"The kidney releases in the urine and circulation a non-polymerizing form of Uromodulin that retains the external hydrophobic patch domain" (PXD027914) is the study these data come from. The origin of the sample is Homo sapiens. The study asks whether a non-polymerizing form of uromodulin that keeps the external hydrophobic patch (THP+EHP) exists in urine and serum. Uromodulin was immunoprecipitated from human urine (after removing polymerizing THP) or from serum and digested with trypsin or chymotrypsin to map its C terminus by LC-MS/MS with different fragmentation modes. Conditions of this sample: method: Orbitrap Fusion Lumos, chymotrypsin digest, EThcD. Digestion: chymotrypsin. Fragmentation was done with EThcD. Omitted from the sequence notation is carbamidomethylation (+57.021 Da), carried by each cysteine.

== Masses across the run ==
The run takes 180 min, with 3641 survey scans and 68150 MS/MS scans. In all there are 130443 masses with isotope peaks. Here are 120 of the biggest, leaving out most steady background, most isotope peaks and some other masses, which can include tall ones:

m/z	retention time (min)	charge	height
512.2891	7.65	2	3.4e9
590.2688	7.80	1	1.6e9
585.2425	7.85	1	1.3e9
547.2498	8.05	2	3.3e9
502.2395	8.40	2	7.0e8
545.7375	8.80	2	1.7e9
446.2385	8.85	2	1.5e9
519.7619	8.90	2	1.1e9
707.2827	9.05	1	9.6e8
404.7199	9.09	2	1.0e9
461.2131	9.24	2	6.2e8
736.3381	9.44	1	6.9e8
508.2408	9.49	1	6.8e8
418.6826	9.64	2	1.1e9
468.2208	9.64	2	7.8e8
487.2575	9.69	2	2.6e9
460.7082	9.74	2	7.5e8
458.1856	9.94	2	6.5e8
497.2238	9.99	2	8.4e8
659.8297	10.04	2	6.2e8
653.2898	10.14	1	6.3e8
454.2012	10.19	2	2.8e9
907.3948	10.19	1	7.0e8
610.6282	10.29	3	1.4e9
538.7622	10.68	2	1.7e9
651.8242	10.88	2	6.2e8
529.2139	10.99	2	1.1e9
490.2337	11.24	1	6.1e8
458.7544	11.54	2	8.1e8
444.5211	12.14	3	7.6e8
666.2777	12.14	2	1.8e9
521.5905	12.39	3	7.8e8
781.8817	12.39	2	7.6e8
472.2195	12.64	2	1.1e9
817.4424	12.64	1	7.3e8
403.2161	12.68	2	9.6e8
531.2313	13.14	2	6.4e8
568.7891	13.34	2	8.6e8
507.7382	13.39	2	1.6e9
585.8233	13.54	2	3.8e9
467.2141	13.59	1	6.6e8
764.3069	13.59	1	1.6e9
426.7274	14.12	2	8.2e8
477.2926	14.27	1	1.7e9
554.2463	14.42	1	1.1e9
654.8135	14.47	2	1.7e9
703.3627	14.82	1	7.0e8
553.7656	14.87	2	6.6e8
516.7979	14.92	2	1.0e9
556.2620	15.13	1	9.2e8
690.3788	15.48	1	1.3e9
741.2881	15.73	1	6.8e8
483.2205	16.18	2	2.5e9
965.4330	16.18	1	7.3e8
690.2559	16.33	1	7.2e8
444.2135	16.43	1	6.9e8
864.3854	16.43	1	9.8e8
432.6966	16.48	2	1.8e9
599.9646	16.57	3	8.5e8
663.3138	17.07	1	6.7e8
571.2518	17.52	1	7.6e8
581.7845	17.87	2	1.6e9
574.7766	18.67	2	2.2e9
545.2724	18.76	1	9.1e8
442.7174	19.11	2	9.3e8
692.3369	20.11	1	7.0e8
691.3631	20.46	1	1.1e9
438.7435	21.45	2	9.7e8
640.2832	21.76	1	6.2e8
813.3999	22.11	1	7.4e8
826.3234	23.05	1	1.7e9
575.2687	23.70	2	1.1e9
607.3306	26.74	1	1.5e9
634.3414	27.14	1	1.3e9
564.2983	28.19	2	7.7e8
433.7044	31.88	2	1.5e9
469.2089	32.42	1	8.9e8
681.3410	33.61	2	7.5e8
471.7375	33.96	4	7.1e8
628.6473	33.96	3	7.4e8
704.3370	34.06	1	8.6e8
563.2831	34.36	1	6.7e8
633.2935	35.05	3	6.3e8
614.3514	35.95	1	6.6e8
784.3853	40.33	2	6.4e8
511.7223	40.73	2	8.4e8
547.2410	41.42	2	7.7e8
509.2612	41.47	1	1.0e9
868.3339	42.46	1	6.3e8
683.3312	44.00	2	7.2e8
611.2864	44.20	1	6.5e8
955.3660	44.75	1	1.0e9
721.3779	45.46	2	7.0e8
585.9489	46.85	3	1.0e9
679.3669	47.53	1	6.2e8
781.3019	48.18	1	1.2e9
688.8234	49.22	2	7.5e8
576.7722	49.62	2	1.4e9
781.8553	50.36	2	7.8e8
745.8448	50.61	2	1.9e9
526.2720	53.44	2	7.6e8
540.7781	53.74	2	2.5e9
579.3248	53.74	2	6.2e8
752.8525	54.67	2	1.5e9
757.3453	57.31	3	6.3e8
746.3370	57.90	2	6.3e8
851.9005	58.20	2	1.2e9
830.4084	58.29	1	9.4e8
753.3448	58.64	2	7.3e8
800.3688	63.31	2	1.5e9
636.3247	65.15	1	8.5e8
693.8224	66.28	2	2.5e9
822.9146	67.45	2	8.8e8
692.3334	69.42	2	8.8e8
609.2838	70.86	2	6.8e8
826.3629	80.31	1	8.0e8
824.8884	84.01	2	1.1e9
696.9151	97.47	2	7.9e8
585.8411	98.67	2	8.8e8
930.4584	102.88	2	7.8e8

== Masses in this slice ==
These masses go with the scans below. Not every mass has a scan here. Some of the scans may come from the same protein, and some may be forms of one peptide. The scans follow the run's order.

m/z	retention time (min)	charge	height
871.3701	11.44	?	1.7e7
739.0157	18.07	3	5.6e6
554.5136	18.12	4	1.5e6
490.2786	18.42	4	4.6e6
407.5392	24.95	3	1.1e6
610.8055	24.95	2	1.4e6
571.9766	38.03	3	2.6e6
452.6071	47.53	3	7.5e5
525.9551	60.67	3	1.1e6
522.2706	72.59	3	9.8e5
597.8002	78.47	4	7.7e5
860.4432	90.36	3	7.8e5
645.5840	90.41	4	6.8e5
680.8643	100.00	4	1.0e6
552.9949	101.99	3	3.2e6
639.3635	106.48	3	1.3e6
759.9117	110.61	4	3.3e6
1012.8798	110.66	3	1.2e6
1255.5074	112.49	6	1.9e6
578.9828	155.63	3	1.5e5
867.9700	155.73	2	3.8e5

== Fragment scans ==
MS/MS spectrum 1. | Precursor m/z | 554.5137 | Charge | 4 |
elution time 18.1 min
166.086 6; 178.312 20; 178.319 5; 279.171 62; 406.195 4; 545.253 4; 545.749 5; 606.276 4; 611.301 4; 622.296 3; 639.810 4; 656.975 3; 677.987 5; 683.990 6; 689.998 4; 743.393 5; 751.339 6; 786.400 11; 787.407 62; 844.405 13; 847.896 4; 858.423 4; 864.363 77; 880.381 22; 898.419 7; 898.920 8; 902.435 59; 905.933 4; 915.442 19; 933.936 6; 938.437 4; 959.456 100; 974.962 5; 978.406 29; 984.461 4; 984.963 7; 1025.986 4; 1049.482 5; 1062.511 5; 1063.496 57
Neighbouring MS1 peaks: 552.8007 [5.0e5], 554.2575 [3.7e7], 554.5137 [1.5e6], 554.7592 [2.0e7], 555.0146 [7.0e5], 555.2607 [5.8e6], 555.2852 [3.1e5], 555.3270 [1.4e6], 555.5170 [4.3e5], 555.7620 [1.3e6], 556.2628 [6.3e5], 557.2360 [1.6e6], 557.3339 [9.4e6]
Annotation:
* 166.086 = y1
* 406.195 = c4
* 611.301 = c11^2
* 622.296 = b12-18^2
* 639.810 = c12^2
* 683.990 = b21^3
* 847.896 = c17^2
* 898.419 = c18^2
* 898.920 = c18^2 13C
* 905.933 = z18^2
* 933.936 = c19^2
* 938.437 = z10
* 984.461 = c20^2
* 984.963 = c20^2 13C
Rank 1: GGHHRTPVCTTGQGSGSTATVF (90%)

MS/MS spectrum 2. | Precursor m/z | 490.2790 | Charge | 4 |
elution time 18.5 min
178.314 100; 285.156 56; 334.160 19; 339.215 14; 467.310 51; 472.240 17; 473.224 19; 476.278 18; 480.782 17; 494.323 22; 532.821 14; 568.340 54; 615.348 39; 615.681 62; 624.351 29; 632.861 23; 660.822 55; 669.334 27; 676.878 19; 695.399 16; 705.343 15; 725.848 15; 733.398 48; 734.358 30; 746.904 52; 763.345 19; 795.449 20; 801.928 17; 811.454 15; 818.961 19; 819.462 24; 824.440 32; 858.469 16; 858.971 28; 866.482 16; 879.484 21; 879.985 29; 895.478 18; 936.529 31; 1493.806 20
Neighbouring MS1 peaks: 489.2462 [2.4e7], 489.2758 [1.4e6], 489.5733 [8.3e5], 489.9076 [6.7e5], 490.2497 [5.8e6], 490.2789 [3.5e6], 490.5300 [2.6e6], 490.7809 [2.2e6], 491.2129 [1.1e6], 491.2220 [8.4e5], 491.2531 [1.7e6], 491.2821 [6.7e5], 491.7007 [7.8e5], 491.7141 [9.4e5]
Annotation:
* 339.215 = c3
* 467.310 = c4
* 476.278 = c8^2
* 494.323 = z4
* 532.821 = c9^2
* 568.340 = c10^2
* 615.348 = c16^3
* 615.681 = c16^3 13C
* 624.351 = b11^2
* 632.861 = c11^2
* 695.399 = z6
* 733.398 = c13^2
* 746.904 = z13^2
* 795.449 = c7
* 801.928 = c14^2
* 818.961 = y14^2
* 819.462 = y14^2 13C
* 824.440 = z7
* 858.469 = c15^2
* 858.971 = c15^2 13C
* 879.484 = z15^2
* 879.985 = z15^2 13C
* 895.478 = z8
* 1493.806 = z13+1
Rank 1: AIHKEAQRIAESNHIKL (99%)

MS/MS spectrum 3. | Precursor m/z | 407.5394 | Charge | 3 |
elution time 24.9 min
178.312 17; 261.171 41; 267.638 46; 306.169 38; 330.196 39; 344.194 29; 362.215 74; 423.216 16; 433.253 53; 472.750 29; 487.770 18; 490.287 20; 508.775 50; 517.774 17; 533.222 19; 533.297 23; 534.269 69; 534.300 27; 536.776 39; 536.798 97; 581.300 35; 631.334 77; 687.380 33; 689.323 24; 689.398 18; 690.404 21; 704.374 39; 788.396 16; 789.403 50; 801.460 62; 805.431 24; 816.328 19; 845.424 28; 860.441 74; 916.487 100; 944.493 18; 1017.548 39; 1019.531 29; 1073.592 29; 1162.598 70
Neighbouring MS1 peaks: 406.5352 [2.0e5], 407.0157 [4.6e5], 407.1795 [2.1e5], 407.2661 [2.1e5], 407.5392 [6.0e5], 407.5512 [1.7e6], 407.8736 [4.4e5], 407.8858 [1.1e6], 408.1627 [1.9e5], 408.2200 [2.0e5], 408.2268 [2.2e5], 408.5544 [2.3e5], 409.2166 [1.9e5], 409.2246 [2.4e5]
Annotation:
* 423.216 = c7^2
* 472.750 = c8^2
* 517.774 = y8^2
* 533.222 = c5
* 533.297 = z4
* 536.776 = c9^2
* 689.323 = c6
* 689.398 = z5
* 690.404 = z5+1
* 805.431 = z6+1
* 845.424 = c7
* 944.493 = c8
* 1019.531 = z8+1
Rank 1: ADDVDRRVQF (99%)

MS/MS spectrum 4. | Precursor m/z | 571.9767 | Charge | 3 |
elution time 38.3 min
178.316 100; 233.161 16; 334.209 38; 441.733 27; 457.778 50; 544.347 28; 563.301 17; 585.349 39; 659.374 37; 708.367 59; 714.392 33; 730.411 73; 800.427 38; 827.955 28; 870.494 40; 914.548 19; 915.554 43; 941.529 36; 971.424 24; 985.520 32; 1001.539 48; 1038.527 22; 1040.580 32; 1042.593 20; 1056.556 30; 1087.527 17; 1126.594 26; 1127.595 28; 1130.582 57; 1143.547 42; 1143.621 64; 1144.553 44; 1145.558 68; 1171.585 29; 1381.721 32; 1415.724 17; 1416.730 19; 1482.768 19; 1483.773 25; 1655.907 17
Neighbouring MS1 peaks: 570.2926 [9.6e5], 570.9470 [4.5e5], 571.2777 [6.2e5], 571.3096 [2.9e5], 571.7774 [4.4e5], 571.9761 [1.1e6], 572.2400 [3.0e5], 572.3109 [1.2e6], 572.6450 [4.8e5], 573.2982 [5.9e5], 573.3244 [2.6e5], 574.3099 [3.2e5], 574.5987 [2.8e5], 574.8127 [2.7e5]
Annotation:
* 233.161 = c2
* 334.209 = c3
* 544.347 = c5
* 585.349 = z5
* 659.374 = c6
* 708.367 = c12^2
* 714.392 = z6
* 730.411 = y6
* 800.427 = c14^2
* 870.494 = z7
* 985.520 = z8
* 1001.539 = y8
* 1056.556 = z9
* 1130.582 = c10
* 1171.585 = z10
* 1381.721 = z12
* 1415.724 = c12
* 1416.730 = c12 13C
* 1482.768 = z13
* 1483.773 = z13+1
Rank 1: KSTLPDADREREAIL (99%)

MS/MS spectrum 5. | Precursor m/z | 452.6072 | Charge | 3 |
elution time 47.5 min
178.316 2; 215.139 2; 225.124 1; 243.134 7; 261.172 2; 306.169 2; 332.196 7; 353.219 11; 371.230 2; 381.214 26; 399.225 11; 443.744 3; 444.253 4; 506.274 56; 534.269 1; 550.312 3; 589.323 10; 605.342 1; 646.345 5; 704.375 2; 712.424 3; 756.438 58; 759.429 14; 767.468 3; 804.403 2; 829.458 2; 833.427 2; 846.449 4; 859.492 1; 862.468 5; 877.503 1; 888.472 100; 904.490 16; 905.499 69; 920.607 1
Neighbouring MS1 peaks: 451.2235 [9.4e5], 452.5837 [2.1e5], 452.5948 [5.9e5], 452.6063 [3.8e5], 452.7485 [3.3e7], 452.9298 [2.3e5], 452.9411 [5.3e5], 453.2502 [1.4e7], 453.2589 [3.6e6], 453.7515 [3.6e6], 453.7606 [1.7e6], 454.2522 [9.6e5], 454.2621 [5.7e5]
Annotation:
* 399.225 = b7-18^2
* 443.744 = b8^2
* 646.345 = c5-1
* 704.375 = c6
* 920.607 = z9
Rank 1: YQQLPGKAPKLL (85%) / something else (15%)

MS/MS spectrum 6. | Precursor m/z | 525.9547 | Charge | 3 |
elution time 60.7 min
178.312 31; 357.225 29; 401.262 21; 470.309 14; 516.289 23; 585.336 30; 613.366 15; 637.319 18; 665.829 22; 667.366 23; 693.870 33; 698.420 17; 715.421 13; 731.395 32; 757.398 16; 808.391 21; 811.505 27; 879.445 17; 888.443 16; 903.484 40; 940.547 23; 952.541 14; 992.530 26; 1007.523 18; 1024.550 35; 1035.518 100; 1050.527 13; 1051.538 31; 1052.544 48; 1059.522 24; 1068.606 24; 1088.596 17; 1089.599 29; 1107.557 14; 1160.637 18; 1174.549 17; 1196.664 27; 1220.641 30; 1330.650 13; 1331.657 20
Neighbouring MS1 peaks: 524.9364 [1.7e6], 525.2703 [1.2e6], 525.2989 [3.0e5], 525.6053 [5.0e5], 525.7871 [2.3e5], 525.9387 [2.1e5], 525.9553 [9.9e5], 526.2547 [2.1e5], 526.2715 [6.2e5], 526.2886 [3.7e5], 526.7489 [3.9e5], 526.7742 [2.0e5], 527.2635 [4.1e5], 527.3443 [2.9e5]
Annotation:
* 357.225 = c3
* 470.309 = c4
* 585.336 = c5
* 637.319 = z5
* 667.366 = c11^2
* 698.420 = c6
* 731.395 = c12^2
* 811.505 = c7
* 879.445 = z7
* 940.547 = c8
* 992.530 = z8
* 1068.606 = c9
* 1107.557 = z9
* 1196.664 = c10
* 1220.641 = z10
Rank 1: KPNLDLLEQQHQL (99%)

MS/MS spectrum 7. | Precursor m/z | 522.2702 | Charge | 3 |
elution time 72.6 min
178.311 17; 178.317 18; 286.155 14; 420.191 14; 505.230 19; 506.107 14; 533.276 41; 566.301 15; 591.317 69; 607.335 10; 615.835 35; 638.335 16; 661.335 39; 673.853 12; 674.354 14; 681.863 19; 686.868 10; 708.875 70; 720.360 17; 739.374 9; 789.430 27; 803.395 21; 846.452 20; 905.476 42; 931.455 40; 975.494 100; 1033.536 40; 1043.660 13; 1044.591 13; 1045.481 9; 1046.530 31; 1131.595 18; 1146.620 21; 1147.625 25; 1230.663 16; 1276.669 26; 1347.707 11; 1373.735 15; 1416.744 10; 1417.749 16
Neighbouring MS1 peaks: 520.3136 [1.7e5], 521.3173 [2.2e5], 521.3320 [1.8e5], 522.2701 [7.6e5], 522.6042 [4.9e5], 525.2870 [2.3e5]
Annotation:
* 286.155 = internal-VW
* 420.191 = c4
* 533.276 = c5
* 566.301 = c10^2
* 591.317 = z4
* 607.335 = y4
* 615.835 = c11^2
* 638.335 = z10^2
* 661.335 = c6
* 673.853 = z11^2
* 674.354 = z11^2 13C
* 681.863 = y11^2
* 708.875 = c12^2
* 720.360 = z5
* 739.374 = z12^2
* 789.430 = c7
* 846.452 = c8
* 905.476 = z7
* 975.494 = c9
* 1033.536 = z8
* 1131.595 = c10
* 1146.620 = z9
* 1147.625 = z9+1
* 1230.663 = c11
* 1276.669 = z10+1
* 1347.707 = z11+1
* 1416.744 = c12
* 1417.749 = c12 13C
Rank 1: AMAELQKGERVWF (99%)

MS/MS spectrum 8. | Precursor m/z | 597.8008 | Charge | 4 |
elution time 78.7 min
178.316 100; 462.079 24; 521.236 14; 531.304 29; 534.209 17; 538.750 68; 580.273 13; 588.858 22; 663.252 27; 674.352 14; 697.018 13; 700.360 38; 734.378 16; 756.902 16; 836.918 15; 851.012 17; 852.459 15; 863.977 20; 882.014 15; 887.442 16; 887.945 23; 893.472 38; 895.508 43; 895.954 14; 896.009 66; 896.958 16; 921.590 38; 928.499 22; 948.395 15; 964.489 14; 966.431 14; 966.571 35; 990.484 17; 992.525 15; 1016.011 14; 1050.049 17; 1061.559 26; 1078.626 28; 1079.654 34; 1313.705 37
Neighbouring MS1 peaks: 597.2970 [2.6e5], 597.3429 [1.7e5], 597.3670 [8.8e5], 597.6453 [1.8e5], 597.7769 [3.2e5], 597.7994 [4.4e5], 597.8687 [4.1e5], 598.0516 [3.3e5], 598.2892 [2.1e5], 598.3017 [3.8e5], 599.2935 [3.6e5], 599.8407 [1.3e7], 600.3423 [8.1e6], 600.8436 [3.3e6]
Annotation:
* 521.236 = b8-18^2
* 534.209 = c4
* 538.750 = c8^2
* 663.252 = c5
* 700.360 = c11^2
* 734.378 = c18^3
* 756.902 = c12^2
* 836.918 = c13^2
* 863.977 = z14^2
* 887.442 = c14^2
* 887.945 = c14^2 13C
* 928.499 = z15^2
* 948.395 = c7
* 990.484 = z8
* 992.525 = z16^2
* 1016.011 = c16^2
* 1313.705 = z11
Rank 1: NCNQEREKLPILCTKEGLW (99%)

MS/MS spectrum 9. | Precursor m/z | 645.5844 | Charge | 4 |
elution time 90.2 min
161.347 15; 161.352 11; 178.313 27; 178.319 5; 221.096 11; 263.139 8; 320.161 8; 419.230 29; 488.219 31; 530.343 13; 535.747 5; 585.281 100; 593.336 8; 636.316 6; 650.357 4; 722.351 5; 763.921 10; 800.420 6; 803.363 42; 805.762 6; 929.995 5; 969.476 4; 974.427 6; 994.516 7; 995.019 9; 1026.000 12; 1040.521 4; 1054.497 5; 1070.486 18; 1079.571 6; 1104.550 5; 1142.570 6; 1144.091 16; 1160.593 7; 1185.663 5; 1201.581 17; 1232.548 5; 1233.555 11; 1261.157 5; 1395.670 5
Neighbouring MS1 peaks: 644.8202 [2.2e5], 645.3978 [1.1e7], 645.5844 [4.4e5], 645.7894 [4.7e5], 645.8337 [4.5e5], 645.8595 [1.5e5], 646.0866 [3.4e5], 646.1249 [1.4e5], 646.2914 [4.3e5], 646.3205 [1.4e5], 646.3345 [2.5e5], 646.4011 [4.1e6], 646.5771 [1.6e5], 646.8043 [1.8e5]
Annotation:
* 530.343 = c4
* 593.336 = c10^2
* 650.357 = c11^2
* 722.351 = z6
* 763.921 = c13^2
* 805.762 = c21^3
* 929.995 = c16^2
* 994.516 = c17^2
* 995.019 = c17^2 13C
* 1026.000 = z18^2
* 1054.497 = z9
* 1079.571 = c19^2
* 1144.091 = c20^2
* 1160.593 = z20^2
* 1185.663 = c10
* 1395.670 = z12
Rank 1: DKLRKDDPVTNLNNAFEVAEKY (90%)

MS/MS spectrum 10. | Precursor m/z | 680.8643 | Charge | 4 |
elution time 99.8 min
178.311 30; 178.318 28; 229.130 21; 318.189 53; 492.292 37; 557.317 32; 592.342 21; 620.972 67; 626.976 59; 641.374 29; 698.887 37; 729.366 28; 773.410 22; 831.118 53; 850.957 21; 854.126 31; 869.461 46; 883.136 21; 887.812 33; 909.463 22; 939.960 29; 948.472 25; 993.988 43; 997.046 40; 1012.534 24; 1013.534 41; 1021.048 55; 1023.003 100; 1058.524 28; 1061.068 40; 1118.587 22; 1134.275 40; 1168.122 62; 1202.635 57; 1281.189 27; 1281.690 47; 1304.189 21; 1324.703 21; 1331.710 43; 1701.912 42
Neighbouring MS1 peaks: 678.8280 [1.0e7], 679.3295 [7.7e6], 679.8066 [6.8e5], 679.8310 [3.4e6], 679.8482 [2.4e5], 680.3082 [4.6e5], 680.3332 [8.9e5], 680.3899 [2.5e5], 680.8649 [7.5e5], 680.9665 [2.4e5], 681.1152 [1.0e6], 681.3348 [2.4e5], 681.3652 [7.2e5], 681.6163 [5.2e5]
Annotation:
* 318.189 = c3
* 492.292 = c10^2
* 641.374 = c13^2
* 698.887 = c14^2
* 729.366 = z6
* 773.410 = b23^3
* 831.118 = c24^3
* 854.126 = z24^3
* 869.461 = c25^3
* 883.136 = z25^3
* 997.046 = c20^2
* 1058.524 = z9
* 1061.068 = c21^2
* 1118.587 = c22^2
* 1168.122 = c23^2
* 1202.635 = z23^2
Rank 1: GSRKGVNLPGAQVDLPGLSEQDVRDL (99%)

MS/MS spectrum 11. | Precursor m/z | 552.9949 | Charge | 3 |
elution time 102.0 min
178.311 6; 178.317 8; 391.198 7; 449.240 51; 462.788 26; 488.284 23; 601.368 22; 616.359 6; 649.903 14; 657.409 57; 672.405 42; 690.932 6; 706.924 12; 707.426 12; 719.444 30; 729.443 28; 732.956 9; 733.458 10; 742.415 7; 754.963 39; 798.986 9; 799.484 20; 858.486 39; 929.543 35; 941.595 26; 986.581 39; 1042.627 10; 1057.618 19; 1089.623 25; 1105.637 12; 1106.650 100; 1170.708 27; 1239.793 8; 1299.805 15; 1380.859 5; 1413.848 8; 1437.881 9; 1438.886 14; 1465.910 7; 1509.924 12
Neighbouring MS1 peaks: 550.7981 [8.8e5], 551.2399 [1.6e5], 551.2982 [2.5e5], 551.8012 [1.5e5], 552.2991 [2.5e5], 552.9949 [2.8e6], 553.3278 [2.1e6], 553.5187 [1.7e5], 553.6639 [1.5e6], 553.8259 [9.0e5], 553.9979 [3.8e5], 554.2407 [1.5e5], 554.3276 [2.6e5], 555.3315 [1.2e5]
Annotation:
* 391.198 = y4
* 488.284 = c4
* 601.368 = c5
* 616.359 = z6
* 649.903 = z12^2
* 672.405 = c6
* 690.932 = c12^2
* 706.924 = z13^2
* 707.426 = z13^2 13C
* 719.444 = c13^2
* 729.443 = z7
* 754.963 = c14^2
* 858.486 = z8
* 929.543 = c8
* 986.581 = z9
* 1042.627 = c9
* 1057.618 = z10
* 1299.805 = z12+1
* 1380.859 = c12
* 1413.848 = z13+1
* 1437.881 = c13
* 1438.886 = c13 13C
Rank 1: DLNKIAKEIKLPGAF (99%)

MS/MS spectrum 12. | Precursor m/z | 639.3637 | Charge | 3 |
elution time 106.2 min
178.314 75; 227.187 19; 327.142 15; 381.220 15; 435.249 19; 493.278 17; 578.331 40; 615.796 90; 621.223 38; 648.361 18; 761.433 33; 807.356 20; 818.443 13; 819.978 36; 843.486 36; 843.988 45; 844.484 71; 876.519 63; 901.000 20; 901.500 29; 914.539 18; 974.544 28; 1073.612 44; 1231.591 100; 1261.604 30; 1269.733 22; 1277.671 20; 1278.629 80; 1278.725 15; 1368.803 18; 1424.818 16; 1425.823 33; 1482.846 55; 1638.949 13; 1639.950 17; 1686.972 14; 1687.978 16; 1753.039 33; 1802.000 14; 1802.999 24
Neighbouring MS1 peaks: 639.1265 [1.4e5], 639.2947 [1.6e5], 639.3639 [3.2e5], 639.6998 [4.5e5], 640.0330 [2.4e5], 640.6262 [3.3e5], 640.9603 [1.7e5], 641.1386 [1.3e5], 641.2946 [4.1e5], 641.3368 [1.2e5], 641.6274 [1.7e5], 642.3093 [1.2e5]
Annotation:
* 381.220 = y7^2
* 435.249 = z3
* 493.278 = z4+1
* 578.331 = b10^2
* 648.361 = z6
* 761.433 = y7
* 818.443 = c7
* 819.978 = c15^2
* 843.486 = z15^2
* 843.988 = z15^2 13C
* 844.484 = z8
* 876.519 = c16^2
* 901.000 = z16^2
* 901.500 = z16^2 13C
* 974.544 = c8
* 1073.612 = c9
* 1269.733 = c11
* 1368.803 = c12
* 1424.818 = c13-1
* 1425.823 = c13
* 1482.846 = c14
* 1638.949 = c15
* 1639.950 = c15 13C
* 1686.972 = z15+1
* 1687.978 = z15+1 13C
* 1802.000 = z16+1
* 1802.999 = z16+1 13C
Rank 1: VDYPNIVRVVPVGGRIY (99%)

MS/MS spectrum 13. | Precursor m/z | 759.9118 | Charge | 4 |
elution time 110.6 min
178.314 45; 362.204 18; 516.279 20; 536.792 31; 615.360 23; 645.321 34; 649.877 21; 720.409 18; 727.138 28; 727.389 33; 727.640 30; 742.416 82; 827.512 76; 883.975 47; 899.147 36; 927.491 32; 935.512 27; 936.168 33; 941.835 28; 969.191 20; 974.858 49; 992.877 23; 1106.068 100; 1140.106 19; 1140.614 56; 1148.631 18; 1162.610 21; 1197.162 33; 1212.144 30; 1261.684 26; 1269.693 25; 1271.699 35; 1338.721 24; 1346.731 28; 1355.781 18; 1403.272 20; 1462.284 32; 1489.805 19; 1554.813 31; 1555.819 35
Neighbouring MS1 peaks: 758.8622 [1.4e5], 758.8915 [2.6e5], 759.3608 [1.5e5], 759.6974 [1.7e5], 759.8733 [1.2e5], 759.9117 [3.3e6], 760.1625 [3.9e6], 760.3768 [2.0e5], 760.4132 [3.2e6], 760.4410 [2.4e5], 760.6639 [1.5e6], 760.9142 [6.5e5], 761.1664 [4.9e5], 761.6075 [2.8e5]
Annotation:
* 362.204 = c3
* 516.279 = c5
* 536.792 = c10^2
* 615.360 = z6
* 645.321 = c6
* 649.877 = c12^2
* 742.416 = c14^2
* 827.512 = z8
* 883.975 = c17^2
* 899.147 = c26^3
* 927.491 = c18^2
* 935.512 = z27^3
* 941.835 = c27^3
* 969.191 = b28^3
* 974.858 = c28^3
* 1106.068 = c21^2
* 1140.614 = z22^2
* 1148.631 = y22^2
* 1162.610 = c22^2
* 1197.162 = z23^2
* 1212.144 = c23^2
* 1261.684 = z24^2
* 1269.693 = y24^2
* 1271.699 = z12
* 1338.721 = z26^2
* 1346.731 = y26^2
* 1554.813 = z15
* 1555.819 = z15+1
Rank 1: DTKGPEIRTGILQGGPESEVELVKGSQVL (99%)

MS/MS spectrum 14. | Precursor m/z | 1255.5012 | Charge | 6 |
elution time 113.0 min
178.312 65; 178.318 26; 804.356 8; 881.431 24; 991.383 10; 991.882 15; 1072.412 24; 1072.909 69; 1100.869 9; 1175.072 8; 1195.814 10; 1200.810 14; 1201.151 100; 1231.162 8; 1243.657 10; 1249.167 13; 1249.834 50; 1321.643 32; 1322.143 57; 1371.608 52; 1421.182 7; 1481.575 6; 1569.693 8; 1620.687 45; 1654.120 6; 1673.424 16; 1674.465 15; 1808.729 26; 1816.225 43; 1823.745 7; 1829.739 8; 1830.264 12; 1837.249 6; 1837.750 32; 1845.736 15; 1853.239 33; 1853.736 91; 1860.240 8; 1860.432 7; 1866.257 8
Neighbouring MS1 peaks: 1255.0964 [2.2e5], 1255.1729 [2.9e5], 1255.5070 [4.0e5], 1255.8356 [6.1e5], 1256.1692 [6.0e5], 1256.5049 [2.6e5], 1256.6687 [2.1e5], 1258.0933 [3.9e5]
Annotation: none made
Rank 1: none found

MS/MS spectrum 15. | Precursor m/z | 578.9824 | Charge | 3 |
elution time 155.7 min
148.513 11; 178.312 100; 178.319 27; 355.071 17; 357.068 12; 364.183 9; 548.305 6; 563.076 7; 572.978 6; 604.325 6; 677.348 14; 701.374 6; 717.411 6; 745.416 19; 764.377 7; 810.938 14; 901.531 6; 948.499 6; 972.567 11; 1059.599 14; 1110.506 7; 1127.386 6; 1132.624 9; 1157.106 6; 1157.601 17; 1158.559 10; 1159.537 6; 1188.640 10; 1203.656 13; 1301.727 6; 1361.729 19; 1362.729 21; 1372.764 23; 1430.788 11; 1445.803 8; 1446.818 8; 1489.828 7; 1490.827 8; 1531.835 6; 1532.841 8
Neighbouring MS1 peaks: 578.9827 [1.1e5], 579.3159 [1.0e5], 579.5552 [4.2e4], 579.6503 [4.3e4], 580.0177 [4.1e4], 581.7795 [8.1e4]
Annotation:
* 364.183 = c4
* 548.305 = c6
* 572.978 = prec-18^3
* 604.325 = z6
* 677.348 = c7
* 717.411 = z7
* 745.416 = c16^2
* 764.377 = c8
* 810.938 = c17^2
* 901.531 = z9
* 948.499 = c10
* 972.567 = z10
* 1059.599 = z11
* 1132.624 = c12
* 1188.640 = z12
* 1203.656 = c13
* 1301.727 = z13
* 1361.729 = c15
* 1362.729 = c15 13C
* 1372.764 = z14
* 1430.788 = z15+1
* 1445.803 = y15
* 1446.818 = y15 13C
* 1489.828 = c16
* 1490.827 = c16 13C
* 1531.835 = z16+1
* 1532.841 = z16+1 13C
Rank 1: STTGALESAIAIATGKML (99%)

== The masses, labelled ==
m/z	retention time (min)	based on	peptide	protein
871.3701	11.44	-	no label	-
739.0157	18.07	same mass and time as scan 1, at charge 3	GGHHRTPVCTTGQGSGSTATVF	MMRN2
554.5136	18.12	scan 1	GGHHRTPVCTTGQGSGSTATVF	MMRN2
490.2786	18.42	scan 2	AIHKEAQRIAESNHIKL	ACTN4
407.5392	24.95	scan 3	ADDVDRRVQF	PKLR
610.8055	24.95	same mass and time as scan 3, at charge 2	ADDVDRRVQF	PKLR
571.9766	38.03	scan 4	KSTLPDADREREAIL	ACTN4
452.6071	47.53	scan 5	YQQLPGKAPKLL	IGLV1-36
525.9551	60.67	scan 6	KPNLDLLEQQHQL	ACTN4
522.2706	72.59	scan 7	AMAELQKGERVWF	MMRN2
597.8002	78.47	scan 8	NCNQEREKLPILCTKEGLW	PAPPA2
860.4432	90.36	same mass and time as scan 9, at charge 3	DKLRKDDPVTNLNNAFEVAEKY	ACTN4
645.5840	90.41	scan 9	DKLRKDDPVTNLNNAFEVAEKY	ACTN4
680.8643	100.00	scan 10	GSRKGVNLPGAQVDLPGLSEQDVRDL	PKLR
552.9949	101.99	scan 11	DLNKIAKEIKLPGAF	C11orf54
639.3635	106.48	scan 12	VDYPNIVRVVPVGGRIY	PKLR
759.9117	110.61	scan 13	DTKGPEIRTGILQGGPESEVELVKGSQVL	PKLR
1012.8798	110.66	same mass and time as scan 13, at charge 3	DTKGPEIRTGILQGGPESEVELVKGSQVL	PKLR
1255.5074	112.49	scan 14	no label	-
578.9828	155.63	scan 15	STTGALESAIAIATGKML	CTSH
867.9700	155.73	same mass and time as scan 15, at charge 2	STTGALESAIAIATGKML	CTSH

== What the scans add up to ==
- Scans 1 and 7: 2 peptides of Multimerin-2 (MMRN2, Q9H8L6). These scans cover residues 890-924 of its 949 residues.
- Scans 2, 4, 6 and 9: 4 peptides of Alpha-actinin-4 (ACTN4, O43707). These scans cover residues 213-234, 574-605 and 701-713 of its 911 residues.
- Scans 3, 10, 12 and 13: 4 peptides of Pyruvate kinase PKLR (PKLR, P30613). These scans cover residues 156-184, 202-218, 247-272 and 526-535 of its 574 residues.